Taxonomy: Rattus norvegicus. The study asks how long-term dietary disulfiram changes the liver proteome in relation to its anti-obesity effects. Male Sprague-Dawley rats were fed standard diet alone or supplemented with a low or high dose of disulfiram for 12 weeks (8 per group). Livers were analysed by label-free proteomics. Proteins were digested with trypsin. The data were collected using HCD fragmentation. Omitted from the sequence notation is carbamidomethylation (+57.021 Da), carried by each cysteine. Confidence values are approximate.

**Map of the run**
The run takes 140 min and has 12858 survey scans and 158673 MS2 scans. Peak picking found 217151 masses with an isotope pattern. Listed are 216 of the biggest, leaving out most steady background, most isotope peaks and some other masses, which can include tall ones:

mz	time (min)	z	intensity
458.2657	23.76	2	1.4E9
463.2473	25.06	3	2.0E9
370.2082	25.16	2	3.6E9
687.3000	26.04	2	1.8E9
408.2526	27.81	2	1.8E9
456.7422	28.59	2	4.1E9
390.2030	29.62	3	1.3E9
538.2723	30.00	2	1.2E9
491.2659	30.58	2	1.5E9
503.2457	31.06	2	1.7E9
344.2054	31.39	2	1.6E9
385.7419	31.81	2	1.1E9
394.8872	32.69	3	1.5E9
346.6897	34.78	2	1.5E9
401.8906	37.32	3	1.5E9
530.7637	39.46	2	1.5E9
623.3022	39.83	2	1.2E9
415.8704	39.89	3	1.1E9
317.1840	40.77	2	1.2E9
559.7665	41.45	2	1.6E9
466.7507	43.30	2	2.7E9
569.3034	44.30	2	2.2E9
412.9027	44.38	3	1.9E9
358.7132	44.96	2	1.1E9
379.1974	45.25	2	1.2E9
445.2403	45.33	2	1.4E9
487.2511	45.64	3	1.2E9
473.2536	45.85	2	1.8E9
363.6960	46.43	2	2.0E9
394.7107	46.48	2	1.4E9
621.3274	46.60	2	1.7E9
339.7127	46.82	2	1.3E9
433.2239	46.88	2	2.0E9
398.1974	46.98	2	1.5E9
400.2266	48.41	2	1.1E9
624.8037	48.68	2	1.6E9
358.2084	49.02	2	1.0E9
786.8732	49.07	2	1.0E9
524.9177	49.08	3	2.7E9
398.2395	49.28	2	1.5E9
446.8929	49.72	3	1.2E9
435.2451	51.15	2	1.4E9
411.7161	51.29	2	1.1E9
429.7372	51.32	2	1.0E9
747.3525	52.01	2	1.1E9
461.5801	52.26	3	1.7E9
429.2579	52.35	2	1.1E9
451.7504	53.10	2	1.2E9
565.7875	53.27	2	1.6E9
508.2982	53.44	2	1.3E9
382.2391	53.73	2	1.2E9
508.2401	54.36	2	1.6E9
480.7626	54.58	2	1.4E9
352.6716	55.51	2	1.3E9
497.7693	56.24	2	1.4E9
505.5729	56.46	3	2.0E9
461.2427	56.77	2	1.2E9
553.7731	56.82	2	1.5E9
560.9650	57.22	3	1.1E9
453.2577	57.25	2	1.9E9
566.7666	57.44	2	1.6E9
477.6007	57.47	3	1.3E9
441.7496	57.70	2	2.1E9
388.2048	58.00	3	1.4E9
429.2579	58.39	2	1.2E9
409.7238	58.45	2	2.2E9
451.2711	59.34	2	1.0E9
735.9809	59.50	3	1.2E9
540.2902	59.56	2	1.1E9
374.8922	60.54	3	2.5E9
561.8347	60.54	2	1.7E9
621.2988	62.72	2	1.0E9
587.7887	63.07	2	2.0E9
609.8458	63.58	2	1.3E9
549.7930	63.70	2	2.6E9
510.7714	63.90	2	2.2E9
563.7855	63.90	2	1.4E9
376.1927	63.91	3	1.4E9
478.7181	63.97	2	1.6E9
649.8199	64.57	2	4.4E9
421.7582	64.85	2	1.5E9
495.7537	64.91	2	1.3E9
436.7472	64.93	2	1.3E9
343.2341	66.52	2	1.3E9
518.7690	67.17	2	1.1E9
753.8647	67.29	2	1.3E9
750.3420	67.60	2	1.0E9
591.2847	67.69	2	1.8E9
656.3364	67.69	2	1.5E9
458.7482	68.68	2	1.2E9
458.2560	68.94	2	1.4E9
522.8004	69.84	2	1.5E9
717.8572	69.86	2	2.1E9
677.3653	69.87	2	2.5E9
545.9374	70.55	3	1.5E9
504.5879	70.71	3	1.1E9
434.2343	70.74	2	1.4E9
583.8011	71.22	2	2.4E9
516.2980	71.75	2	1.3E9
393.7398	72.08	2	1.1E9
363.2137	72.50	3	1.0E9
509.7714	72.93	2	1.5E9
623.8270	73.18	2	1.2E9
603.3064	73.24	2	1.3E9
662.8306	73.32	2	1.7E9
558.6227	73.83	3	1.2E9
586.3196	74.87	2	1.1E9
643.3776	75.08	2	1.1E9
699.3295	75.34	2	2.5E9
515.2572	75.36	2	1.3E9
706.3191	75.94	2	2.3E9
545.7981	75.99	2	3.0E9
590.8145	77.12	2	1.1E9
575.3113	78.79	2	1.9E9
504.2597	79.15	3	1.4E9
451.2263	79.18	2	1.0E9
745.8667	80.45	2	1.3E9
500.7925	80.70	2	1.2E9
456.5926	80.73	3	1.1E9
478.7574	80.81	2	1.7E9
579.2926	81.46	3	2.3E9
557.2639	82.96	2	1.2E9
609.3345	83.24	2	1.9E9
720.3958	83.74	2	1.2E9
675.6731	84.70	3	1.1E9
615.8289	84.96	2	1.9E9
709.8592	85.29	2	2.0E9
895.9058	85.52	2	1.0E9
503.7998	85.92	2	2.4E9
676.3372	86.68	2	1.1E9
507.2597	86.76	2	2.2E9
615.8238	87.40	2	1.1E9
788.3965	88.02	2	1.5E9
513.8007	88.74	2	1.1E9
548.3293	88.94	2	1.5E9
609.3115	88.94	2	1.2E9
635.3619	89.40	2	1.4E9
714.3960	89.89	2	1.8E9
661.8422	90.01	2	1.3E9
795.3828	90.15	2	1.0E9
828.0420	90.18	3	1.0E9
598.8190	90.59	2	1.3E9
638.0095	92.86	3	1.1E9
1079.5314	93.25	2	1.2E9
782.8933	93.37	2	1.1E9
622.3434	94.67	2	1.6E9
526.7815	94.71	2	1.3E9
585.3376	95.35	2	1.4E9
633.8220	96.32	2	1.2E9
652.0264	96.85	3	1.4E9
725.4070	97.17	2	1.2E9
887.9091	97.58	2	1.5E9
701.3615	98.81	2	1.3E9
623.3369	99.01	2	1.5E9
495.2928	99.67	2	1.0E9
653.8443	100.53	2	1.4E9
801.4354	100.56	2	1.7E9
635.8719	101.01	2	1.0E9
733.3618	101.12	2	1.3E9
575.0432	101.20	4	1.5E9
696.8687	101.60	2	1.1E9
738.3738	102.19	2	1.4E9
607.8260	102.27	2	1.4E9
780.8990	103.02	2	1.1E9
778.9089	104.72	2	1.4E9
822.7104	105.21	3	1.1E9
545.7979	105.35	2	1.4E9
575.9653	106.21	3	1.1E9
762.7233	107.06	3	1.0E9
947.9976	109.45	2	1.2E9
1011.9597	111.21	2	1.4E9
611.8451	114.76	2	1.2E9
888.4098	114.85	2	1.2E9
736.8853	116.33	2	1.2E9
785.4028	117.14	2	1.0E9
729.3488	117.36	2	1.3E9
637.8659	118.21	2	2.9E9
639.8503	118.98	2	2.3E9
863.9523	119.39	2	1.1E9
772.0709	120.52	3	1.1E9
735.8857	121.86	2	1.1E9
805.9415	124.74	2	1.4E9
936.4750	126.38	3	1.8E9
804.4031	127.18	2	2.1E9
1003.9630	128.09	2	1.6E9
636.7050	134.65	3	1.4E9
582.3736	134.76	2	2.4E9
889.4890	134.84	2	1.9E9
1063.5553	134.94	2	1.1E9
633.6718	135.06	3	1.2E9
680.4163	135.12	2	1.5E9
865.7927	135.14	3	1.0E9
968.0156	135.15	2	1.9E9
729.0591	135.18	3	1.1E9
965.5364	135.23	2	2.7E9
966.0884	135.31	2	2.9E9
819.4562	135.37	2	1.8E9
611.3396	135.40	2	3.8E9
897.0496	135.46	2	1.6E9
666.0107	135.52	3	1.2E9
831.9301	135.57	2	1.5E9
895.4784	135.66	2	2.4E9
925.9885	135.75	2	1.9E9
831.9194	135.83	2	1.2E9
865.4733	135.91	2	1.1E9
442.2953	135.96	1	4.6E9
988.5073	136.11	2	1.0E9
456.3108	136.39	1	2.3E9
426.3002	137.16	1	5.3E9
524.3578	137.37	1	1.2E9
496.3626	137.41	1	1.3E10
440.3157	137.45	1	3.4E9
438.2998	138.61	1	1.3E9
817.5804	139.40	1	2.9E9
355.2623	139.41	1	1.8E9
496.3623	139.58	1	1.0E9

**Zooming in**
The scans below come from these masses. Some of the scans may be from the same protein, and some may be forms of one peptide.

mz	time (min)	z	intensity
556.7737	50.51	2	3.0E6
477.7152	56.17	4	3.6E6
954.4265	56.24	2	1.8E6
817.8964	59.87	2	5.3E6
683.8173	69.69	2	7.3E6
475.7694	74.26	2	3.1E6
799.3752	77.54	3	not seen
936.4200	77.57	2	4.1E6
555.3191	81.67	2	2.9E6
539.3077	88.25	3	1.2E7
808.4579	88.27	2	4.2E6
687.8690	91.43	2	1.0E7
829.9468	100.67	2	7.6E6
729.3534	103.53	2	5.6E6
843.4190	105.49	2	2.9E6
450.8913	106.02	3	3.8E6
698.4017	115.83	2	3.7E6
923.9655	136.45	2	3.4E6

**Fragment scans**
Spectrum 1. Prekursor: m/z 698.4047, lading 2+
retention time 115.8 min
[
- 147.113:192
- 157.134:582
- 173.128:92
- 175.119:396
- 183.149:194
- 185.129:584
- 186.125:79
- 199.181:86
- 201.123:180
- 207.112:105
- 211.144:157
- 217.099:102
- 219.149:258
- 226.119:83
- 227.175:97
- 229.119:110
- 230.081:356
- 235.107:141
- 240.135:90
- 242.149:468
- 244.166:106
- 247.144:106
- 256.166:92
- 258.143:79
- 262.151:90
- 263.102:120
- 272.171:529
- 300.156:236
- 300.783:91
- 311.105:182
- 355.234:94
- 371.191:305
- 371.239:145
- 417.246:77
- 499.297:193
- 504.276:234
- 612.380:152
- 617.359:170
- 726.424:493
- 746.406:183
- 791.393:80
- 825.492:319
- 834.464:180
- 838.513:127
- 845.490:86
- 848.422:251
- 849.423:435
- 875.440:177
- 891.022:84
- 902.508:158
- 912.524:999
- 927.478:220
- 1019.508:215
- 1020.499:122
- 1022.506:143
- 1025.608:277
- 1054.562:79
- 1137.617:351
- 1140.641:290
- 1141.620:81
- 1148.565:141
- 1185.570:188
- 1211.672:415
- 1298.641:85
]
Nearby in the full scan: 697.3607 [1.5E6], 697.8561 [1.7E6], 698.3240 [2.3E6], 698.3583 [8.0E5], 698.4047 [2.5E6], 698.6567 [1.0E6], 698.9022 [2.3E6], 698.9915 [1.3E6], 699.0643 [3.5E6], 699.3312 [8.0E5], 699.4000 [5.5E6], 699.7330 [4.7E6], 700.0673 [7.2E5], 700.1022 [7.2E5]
Top hit: ALADLSVNLQVPR
Probability: 0.99
Ion assignments:
y8: 912.524
b2: 185.129
a2: 157.134
y2: 272.171
y6: 726.424
internal LQ: 242.149
y11: 1211.672
y1: 175.119
y7: 825.492
b4: 371.191
y10: 1140.641
y9: 1025.608
internal LAD: 300.156
y4: 499.297
internal LS: 201.123
y5: 612.380
y3: 371.239
internal DL: 229.119
internal LS-CO: 173.128
b3: 256.166

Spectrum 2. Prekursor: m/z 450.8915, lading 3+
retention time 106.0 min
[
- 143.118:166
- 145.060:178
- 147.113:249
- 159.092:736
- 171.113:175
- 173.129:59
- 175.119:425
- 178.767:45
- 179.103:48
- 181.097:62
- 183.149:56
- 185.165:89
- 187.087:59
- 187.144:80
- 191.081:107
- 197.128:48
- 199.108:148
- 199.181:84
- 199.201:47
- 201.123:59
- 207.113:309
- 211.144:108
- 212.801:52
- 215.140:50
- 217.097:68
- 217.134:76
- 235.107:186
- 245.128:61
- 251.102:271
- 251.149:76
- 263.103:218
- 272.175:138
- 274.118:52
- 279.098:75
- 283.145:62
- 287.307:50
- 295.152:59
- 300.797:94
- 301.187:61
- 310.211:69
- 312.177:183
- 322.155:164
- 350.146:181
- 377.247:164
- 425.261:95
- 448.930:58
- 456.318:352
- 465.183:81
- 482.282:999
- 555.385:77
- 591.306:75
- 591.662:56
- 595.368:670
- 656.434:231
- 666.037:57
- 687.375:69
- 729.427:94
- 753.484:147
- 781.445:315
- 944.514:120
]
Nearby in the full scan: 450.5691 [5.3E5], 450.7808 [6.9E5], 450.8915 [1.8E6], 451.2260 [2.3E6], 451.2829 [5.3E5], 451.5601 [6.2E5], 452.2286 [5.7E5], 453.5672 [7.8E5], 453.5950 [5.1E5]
Top hit: GSFDYWIGLHR
Probability: 0.99
Ion assignments:
y4: 482.282
imm W: 159.092
y5: 595.368
y1: 175.119
y6: 781.445
internal SF-CO: 207.113
internal DY-CO: 251.102
internal FD: 263.103
internal SF: 235.107
y2: 312.177
b2: 145.060
internal IG: 171.113
internal IG-CO: 143.118
y7: 944.514
y3: 425.261
internal LH: 251.149
internal DY: 279.098
internal SF-H2O: 217.097
y2-NH3: 295.152
b3-H2O: 274.118

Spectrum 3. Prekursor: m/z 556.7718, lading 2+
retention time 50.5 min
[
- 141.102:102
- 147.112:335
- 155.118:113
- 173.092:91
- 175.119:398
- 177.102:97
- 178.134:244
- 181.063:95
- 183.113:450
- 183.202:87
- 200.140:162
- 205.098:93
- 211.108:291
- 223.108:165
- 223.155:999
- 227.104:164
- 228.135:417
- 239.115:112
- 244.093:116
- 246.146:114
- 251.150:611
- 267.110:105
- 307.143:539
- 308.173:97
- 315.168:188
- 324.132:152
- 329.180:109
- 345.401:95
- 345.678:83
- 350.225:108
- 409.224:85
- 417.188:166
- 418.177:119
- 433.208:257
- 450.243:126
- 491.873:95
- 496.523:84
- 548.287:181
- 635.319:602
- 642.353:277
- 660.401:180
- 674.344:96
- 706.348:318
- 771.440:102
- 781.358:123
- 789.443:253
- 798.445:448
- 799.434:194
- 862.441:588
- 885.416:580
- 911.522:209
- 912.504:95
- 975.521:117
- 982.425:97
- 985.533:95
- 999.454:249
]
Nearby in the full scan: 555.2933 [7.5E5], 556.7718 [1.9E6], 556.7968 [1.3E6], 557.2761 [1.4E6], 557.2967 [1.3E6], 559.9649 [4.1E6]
Top hit: LNSYSLQCK
Probability: 0.99
Ion assignments:
y5: 635.319
y7: 885.416
y2: 307.143
b2: 228.135
y1: 147.112
b2-NH3: 211.108
y8: 999.454
b3: 315.168
y4: 548.287
a2: 200.140
y6-NH3: 781.358
y3-NH3: 418.177
internal SLQ: 329.180
y8-NH3: 982.425

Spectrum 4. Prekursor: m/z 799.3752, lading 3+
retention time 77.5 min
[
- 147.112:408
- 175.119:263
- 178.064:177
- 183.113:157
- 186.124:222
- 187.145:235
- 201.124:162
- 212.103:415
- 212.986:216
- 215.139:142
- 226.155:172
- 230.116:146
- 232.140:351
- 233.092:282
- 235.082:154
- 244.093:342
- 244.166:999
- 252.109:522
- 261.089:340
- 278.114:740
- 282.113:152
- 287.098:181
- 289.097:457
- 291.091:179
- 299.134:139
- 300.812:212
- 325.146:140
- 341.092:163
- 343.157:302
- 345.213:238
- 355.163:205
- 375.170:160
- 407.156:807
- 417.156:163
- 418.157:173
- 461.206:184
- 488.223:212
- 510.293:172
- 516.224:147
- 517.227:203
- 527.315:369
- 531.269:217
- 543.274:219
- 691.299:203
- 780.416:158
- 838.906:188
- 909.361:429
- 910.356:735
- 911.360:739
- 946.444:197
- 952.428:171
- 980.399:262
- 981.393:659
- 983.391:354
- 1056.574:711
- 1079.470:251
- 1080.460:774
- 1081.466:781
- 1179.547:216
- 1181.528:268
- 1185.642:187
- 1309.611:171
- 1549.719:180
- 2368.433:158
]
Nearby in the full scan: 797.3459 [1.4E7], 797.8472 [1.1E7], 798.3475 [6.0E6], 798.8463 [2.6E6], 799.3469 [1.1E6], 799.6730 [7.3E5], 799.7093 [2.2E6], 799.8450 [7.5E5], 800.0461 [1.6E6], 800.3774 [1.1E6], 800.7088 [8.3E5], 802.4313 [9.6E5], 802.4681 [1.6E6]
Top hit: no reliable match

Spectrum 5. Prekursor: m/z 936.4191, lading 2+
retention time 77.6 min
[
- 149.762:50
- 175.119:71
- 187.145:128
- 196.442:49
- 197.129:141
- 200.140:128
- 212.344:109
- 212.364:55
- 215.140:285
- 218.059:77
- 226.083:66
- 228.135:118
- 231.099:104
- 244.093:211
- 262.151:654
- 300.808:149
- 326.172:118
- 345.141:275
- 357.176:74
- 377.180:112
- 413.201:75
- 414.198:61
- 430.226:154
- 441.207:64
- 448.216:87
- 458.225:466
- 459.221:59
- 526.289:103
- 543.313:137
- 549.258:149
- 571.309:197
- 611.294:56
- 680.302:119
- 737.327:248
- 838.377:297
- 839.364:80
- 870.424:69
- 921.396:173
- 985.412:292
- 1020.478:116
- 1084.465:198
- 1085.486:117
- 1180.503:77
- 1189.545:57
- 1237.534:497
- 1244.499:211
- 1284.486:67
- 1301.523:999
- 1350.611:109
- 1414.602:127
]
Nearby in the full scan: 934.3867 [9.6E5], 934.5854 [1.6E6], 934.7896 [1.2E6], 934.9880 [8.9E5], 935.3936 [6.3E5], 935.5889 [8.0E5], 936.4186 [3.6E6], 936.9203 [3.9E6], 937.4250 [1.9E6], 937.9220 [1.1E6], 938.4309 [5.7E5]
Top hit: ITENIGCVM(+15.99)TGMTADSR
Probability: 0.99
Ion assignments:
y12: 1301.523
y2: 262.151
y12-CH4SO: 1237.534
b4: 458.225
y8: 838.377
y9: 985.412
b2: 215.140
internal TEN: 345.141
y7: 737.327
internal EN: 244.093
y11: 1244.499
y10: 1084.465
b5: 571.309
a4: 430.226
y5: 549.258
b2-H2O: 197.129
a5: 543.313
a2: 187.145
internal NI-CO: 200.140
y13: 1414.602
y6: 680.302
b3-H2O: 326.172
internal NI: 228.135
y10-CH4SO: 1020.478
y3: 377.180
y13-CH4SO: 1350.611
internal TE: 231.099
y4: 448.216
y11-CH4SO: 1180.503
internal GC: 218.059
internal ENI: 357.176
y1: 175.119
y12-NH3: 1284.486
internal EN-H2O: 226.083
b4-NH3: 441.207
internal ENIG: 414.198
b6-NH3: 611.294

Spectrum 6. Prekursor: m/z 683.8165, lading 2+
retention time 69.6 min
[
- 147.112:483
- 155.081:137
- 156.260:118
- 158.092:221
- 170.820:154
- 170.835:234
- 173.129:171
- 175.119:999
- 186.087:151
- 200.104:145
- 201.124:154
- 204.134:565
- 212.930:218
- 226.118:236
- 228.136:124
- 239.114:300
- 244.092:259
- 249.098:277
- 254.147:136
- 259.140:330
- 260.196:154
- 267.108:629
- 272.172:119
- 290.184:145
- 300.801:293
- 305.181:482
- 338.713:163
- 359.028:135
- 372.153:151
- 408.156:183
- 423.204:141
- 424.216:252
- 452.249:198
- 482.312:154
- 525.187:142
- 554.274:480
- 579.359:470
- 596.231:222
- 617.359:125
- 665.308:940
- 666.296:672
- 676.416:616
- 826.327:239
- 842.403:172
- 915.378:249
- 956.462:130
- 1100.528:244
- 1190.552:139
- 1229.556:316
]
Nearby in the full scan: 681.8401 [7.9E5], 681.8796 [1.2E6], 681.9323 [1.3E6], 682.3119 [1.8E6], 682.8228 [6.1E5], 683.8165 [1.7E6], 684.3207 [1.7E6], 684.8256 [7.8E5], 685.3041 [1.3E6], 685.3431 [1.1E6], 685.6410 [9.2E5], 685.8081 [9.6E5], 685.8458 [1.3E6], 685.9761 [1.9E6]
Top hit: HEEEAFTAFTGK
Probability: 0.99
Ion assignments:
b2: 267.108
y2: 204.134
y1: 147.112
y3: 305.181
y11: 1229.556
a2: 239.114
b2-H2O: 249.098
b8: 915.378
y10: 1100.528
b7-H2O: 826.327
b5: 596.231
y4: 452.249
b6++: 372.153
b4: 525.187

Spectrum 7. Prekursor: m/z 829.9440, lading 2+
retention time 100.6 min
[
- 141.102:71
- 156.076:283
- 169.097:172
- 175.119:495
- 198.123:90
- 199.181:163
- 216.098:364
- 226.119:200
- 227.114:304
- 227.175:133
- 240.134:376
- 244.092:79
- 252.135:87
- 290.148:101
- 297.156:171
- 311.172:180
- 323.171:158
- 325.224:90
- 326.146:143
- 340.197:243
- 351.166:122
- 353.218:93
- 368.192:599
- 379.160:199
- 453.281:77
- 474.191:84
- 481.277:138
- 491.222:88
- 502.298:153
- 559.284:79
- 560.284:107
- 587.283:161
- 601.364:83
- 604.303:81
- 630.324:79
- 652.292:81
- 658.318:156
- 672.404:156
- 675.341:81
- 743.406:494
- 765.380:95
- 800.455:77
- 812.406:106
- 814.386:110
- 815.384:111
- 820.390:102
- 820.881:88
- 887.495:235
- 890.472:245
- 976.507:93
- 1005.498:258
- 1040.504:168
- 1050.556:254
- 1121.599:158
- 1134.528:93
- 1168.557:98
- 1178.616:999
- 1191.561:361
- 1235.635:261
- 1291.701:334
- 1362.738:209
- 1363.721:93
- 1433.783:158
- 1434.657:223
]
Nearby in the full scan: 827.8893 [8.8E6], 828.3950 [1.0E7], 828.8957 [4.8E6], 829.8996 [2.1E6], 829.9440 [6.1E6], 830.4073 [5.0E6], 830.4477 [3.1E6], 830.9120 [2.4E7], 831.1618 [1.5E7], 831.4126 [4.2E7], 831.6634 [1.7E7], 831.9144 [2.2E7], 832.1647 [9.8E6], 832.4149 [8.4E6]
Top hit: APAAGLDANFPFRRR
Probability: 0.40
Ion assignments:
y9: 1178.616
b5: 368.192
y1: 175.119
b3: 240.134
y10: 1291.701
a5: 340.197
b4: 311.172
b2: 169.097
internal PAAG: 297.156
b6: 481.277
a6: 453.281
a2: 141.102
Likely co-fragmented peptide: ILDQGEDFPASELAR/2 at m/z 830.91, with b2 227.175, y7 743.406, y8 890.472, y9 1005.498, y11 1191.561, y13 1434.657

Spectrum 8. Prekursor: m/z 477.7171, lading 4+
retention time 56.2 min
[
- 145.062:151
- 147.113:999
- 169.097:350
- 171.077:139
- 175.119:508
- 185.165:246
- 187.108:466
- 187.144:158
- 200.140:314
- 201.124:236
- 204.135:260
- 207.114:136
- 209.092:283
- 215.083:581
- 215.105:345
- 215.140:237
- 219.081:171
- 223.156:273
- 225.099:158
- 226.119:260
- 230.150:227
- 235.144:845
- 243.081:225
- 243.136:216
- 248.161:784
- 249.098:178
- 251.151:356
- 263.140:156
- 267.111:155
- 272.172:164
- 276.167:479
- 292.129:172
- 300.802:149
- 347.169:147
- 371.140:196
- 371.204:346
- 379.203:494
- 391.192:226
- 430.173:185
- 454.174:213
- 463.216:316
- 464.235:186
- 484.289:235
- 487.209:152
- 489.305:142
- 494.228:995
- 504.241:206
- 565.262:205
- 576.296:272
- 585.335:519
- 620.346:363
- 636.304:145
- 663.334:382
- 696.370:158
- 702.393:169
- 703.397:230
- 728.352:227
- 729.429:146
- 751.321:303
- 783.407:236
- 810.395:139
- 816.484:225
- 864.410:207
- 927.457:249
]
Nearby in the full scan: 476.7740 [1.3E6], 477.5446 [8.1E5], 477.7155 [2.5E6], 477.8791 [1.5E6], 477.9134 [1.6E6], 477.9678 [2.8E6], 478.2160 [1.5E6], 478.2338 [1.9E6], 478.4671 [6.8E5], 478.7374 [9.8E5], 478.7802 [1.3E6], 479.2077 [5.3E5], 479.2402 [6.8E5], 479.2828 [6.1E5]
Top hit: NKEDQYEHLDAADMTK
Probability: 0.99
Ion assignments:
y1: 147.113
y4: 494.228
y2: 248.161
y3: 379.203
y7: 751.321
b2-NH3: 226.119
y2-H2O: 230.150
y8: 864.410
y5: 565.262
internal YEH: 430.173
b4: 487.209
y6: 636.304

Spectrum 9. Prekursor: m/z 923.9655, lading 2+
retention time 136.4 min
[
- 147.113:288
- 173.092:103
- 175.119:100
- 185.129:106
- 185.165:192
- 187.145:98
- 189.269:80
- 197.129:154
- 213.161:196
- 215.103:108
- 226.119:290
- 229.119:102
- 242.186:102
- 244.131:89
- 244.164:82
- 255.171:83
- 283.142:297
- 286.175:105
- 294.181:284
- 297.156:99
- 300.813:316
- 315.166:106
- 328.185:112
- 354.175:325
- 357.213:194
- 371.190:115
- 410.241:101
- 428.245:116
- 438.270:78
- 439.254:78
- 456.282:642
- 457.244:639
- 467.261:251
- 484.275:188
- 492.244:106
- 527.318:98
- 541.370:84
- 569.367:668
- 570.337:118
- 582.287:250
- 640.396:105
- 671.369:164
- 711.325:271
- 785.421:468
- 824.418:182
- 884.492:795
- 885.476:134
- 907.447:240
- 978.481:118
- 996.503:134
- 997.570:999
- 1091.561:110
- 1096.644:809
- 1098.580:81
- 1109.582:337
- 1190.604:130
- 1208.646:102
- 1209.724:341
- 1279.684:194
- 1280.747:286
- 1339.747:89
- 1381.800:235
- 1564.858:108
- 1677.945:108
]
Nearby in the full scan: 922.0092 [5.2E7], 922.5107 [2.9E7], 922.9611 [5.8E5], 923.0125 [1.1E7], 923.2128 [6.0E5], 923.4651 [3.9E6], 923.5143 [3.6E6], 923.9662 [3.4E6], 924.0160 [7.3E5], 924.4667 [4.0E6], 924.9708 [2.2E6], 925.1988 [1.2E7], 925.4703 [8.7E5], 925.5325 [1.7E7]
Top hit: no reliable match

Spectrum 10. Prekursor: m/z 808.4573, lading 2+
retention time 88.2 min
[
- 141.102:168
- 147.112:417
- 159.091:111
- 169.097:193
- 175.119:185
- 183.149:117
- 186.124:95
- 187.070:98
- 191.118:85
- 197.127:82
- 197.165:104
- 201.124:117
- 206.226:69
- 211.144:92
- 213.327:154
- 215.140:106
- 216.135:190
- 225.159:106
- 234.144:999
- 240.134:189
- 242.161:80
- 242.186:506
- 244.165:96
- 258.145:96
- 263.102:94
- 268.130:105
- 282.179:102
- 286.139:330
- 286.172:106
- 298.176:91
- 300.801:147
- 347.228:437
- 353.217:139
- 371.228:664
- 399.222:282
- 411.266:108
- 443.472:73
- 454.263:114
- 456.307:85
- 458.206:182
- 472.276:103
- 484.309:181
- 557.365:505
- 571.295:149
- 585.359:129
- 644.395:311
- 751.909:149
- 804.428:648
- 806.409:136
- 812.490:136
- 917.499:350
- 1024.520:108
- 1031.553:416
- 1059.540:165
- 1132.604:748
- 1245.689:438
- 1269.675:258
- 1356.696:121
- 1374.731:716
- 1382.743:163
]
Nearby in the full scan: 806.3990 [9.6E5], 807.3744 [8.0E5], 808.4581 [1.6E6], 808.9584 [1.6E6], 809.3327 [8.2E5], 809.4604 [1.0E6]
Top hit: IKELTNICSPIISK
Probability: 0.99
Ion assignments:
y2: 234.144
y10: 1132.604
y12: 1374.731
b3: 371.228
y7: 804.428
b2: 242.186
y5: 557.365
y11: 1245.689
y3: 347.228
y1: 147.112
y9: 1031.553
y8: 917.499
y6: 644.395
b11: 1269.675
y2-H2O: 216.135
internal KE-H2O: 240.134
internal ICSP: 458.206
b4: 484.309
b9: 1059.540
y13++: 751.909
b3-H2O: 353.217
b7: 812.490
b5: 585.359
y12-H2O: 1356.696
internal PI-CO: 183.149
internal IS: 201.124
b2-NH3: 225.159
internal LT: 215.140
internal KELT: 472.276
internal KE: 258.145
internal PI: 211.144
internal SPI: 298.176
internal LT-H2O: 197.127

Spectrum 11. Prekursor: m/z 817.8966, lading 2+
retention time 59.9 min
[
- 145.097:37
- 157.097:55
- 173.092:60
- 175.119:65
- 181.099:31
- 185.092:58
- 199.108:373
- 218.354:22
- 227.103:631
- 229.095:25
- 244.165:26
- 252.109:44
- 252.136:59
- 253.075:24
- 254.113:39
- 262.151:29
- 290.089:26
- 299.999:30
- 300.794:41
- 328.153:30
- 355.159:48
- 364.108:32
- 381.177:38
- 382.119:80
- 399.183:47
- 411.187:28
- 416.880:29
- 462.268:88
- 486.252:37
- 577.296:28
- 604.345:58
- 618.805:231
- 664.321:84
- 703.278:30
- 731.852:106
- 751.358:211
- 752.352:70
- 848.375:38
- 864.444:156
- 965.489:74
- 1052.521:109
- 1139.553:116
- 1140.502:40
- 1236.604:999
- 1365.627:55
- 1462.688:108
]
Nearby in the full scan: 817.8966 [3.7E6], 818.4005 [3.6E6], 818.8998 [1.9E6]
Top hit: ATPEPSSTLSSDTVSR
Probability: 0.99
Ion assignments:
y12: 1236.604
internal PE: 227.103
internal TP: 199.108
y12++: 618.805
y7: 751.358
y8: 864.444
y11: 1139.553
y10: 1052.521
y14: 1462.688
y14++: 731.852
y4: 462.268
y6: 664.321
y9: 965.489
y1: 175.119
b2: 173.092
b3-H2O: 252.136
internal PS: 185.092
y13: 1365.627
internal PS-CO: 157.097
b4: 399.183
b4-H2O: 381.177
a2: 145.097
internal PSSTL: 486.252
internal TP-H2O: 181.099
internal TPE: 328.153
y2: 262.151
internal PEPS: 411.187
y5: 577.296

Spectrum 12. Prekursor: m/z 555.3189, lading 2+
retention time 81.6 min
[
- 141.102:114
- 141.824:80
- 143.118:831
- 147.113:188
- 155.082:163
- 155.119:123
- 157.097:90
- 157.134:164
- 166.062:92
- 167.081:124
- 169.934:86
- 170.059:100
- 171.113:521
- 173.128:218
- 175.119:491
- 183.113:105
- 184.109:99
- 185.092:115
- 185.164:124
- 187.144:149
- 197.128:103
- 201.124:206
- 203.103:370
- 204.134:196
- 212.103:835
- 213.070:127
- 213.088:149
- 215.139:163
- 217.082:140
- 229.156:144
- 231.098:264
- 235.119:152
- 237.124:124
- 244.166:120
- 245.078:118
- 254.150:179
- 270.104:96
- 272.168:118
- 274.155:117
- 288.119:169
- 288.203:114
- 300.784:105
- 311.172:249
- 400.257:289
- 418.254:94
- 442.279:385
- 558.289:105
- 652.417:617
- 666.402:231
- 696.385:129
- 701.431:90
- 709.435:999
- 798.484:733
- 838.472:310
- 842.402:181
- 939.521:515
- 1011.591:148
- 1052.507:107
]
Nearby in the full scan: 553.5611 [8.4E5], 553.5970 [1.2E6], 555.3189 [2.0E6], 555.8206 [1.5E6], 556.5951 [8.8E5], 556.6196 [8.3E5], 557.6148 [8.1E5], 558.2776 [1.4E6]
Top hit: AVTEGPLGRPL
Probability: 0.99
Ion assignments:
y7: 709.435
a2: 143.118
y6: 652.417
b2: 171.113
y9: 939.521
y4: 442.279
y8: 838.472
b3-H2O: 254.150
internal TEG: 288.119
y2: 229.156
a3: 244.166

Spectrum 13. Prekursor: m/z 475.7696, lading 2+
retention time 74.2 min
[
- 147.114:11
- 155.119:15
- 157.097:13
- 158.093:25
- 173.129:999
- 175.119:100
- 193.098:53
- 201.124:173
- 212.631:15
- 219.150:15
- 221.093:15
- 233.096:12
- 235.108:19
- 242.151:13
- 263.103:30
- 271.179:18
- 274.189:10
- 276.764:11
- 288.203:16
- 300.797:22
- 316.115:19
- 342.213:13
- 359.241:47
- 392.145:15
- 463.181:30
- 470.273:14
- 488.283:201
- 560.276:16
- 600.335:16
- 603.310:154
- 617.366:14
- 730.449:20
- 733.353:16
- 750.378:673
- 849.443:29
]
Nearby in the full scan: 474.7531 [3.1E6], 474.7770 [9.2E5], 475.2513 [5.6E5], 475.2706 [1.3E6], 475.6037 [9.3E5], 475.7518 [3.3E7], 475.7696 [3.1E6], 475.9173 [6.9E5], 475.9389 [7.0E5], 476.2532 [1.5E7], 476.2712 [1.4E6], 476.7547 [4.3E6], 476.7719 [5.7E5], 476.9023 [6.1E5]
Top hit: no confident match

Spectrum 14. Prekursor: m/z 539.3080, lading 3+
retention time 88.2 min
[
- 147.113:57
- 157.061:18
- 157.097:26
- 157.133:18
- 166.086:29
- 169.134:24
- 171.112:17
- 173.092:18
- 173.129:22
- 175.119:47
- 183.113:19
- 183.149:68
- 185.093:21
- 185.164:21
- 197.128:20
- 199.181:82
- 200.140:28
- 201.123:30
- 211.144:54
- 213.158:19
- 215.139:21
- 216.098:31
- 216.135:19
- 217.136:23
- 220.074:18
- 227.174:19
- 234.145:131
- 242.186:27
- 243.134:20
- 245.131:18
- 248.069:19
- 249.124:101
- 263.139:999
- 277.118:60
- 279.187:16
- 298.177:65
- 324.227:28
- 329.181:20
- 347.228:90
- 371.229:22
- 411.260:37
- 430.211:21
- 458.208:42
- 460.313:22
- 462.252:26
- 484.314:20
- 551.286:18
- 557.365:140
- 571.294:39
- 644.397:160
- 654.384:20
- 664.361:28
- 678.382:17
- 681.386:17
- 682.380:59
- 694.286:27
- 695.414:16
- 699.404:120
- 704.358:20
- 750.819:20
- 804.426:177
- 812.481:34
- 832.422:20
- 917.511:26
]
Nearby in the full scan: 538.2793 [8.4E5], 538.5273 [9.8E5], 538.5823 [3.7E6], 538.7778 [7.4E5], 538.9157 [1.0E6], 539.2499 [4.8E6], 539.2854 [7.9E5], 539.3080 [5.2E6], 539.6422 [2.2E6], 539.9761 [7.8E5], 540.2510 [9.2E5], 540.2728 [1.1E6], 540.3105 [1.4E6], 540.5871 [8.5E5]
Same neutral mass as scan 10, at another charge and at about the same time. Shared peaks include scan 10's b7, y1, y2, y3, y5, y6, y7 and y8.
Top hit: IKELTNICSPIISK
Probability: 0.99
Ion assignments:
y7: 804.426
y6: 644.397
y5: 557.365
y2: 234.145
b6: 699.404
y3: 347.228
internal SPI: 298.177
b6-NH3: 682.380
y1: 147.113
internal ICSP: 458.208
internal SPII: 411.260
b7: 812.481
internal PII: 324.227
b2: 242.186
y8: 917.511
b3: 371.229
y4: 460.313
b4: 484.314
internal LTN: 329.181
y2-H2O: 216.135
b6-H2O: 681.386
y5++: 279.187

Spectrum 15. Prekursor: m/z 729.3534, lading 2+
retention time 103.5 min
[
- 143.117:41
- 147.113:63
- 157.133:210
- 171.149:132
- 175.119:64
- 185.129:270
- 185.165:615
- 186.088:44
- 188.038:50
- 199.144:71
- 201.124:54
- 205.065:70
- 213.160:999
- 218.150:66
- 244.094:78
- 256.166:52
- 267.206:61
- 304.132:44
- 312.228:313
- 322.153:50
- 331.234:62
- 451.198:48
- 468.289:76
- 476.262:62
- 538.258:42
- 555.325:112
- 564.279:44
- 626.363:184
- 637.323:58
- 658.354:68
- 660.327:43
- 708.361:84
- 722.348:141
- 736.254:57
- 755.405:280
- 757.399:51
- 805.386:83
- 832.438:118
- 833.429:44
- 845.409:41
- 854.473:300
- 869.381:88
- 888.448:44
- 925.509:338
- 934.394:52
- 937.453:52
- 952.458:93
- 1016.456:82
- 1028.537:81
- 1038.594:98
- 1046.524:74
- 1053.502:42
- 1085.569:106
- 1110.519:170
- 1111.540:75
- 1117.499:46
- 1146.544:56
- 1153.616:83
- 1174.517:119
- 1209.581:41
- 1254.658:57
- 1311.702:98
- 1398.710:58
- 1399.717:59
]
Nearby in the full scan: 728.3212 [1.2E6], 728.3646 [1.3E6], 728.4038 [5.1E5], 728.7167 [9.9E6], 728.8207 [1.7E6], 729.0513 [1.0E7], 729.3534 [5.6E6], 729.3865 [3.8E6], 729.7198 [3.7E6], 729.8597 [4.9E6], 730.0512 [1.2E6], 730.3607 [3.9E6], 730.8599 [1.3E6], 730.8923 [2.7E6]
Top hit: DQEGPVGLADFGPR
Probability: 0.75
Ion assignments:
y8: 832.438
y11: 1085.569
y10: 1028.537
b2: 244.094
y1: 175.119
y4: 476.262
y7-H2O: 757.399

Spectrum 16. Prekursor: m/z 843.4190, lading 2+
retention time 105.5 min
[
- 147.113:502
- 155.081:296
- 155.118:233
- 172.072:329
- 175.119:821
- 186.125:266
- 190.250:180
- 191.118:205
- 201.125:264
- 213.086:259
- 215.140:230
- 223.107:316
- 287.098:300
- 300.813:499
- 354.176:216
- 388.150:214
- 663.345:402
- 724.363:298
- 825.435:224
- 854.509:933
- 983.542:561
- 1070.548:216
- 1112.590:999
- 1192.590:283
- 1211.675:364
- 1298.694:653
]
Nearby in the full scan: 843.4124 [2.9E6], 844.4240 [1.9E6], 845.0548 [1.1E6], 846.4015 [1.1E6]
Top hit: NGDTSVEEPLLNLER
Probability: 0.99
Ion assignments:
y9: 1112.590
y7: 854.509
y1: 175.119
y11: 1298.694
y8: 983.542
y10: 1211.675
b2: 172.072
b3: 287.098
b4: 388.150

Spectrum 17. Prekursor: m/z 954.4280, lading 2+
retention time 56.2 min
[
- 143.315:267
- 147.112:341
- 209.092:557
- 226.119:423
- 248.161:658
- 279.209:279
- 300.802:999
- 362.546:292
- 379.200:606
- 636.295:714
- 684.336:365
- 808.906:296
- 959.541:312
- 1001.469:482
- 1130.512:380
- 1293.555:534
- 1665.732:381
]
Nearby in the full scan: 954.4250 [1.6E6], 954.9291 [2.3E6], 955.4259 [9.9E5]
Same neutral mass as scan 8, in a different charge state and at about the same time. Recurring here: scan 8's y1, y2, y3 and y6.
Top hit: NKEDQYEHLDAADMTK
Probability: 0.99
Ion assignments:
y6: 636.295
y2: 248.161
y3: 379.200
y11: 1293.555
y9: 1001.469
b2-NH3: 226.119
y10: 1130.512
y1: 147.112

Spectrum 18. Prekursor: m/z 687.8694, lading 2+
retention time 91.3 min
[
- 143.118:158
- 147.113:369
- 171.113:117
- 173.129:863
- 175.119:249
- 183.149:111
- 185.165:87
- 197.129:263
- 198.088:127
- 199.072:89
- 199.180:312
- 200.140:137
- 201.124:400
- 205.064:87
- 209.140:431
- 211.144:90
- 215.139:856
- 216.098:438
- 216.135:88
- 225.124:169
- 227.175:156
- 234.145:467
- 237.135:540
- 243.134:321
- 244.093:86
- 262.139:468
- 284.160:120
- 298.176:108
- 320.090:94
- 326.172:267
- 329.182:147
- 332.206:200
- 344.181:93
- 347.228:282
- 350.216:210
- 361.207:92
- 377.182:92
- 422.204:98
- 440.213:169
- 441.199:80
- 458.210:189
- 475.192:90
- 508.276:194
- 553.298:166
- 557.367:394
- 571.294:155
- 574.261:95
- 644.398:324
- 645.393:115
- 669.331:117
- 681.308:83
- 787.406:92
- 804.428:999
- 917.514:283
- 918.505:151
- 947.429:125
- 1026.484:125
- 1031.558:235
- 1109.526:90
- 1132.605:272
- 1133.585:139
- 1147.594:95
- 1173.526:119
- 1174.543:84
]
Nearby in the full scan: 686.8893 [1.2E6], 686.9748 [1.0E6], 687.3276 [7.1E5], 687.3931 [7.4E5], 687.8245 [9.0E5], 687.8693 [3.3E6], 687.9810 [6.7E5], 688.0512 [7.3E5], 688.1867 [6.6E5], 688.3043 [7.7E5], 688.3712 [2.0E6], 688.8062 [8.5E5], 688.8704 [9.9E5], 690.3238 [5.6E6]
Compared with scan 10, the neutral mass is about 241.18 Da lighter. Shared peaks include scan 10's y2, y3, y5, y6, y7, y8, y9 and y10. Shifted by that mass: that scan's b4 to 243.134 (b2 here), b5 to 344.181 (b3 here).
Top hit: ELTNICSPIISK
Probability: 0.99
Ion assignments:
y7: 804.428
internal IS-CO: 173.129
a2: 215.139
y2: 234.145
internal TN: 216.098
internal IS: 201.124
y5: 557.367
y1: 147.113
y6: 644.398
b2: 243.134
internal II-CO: 199.180
y8: 917.514
y3: 347.228
y10: 1132.605
b3-H2O: 326.172
y9: 1031.558
internal ICSP: 458.210
b4-H2O: 440.213
b2-H2O: 225.124
b5-H2O: 553.298
internal II: 227.175
internal LTN: 329.182
internal TN-H2O: 198.088
internal PI-CO: 183.149
internal SPI: 298.176
b3: 344.181
y7-NH3: 787.406
internal PI: 211.144
y2-H2O: 216.135
b4-NH3: 441.199

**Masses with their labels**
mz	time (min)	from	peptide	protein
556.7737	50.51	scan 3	LNSYSLQCK	Clec2d11
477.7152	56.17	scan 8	NKEDQYEHLDAADMTK	Hspa4
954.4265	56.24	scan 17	NKEDQYEHLDAADMTK	Hspa4
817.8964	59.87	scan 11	ATPEPSSTLSSDTVSR	Coro1a
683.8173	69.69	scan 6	HEEEAFTAFTGK	Mrps34
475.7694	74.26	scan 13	unknown	-
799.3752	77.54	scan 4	unknown	-
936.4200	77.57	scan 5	ITENIGCVM(+15.99)TGMTADSR	Psma6
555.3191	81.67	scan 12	AVTEGPLGRPL	Mlxipl
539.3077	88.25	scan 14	IKELTNICSPIISK	Hspa4
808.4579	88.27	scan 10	IKELTNICSPIISK	Hspa4
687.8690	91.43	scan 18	ELTNICSPIISK	Hspa4
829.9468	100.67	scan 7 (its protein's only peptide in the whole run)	APAAGLDANFPFRRR (only a guess)	Glis3, if the peptide is right (rests on one peptide)
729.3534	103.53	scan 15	DQEGPVGLADFGPR (uncertain)	Mlxipl, if the peptide is right
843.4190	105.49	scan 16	NGDTSVEEPLLNLER	Mrps34
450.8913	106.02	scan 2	GSFDYWIGLHR	Clec2d11
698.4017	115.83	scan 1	ALADLSVNLQVPR	Mlxipl
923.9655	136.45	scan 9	unknown	-

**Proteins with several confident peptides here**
- Scans 1 and 12: 2 peptides of Carbohydrate-responsive element-binding protein (Mlxipl, Q8VIP2). These scans cover residues 4-16 and 855-865 of its 865 residues. Scan 15 may belong here too.
- Scans 2 and 3: 2 peptides of C-type lectin domain family 2 member D11 (Clec2d11, Q0H8B9). These scans cover residues 132-142 and 193-201 of its 207 residues.
- Scans 6 and 16: 2 peptides of SplA/ryanodine receptor domain and SOCS box containing 3 (Mrps34, D4ABM5). These scans cover residues 175-186 and 211-225 of its 248 residues.
- Scans 8, 10, 14, 17 and 18: 3 peptides of Heat shock 70 kDa protein 4 (Hspa4, O88600). These scans cover residues 718-733 and 772-785 of its 840 residues.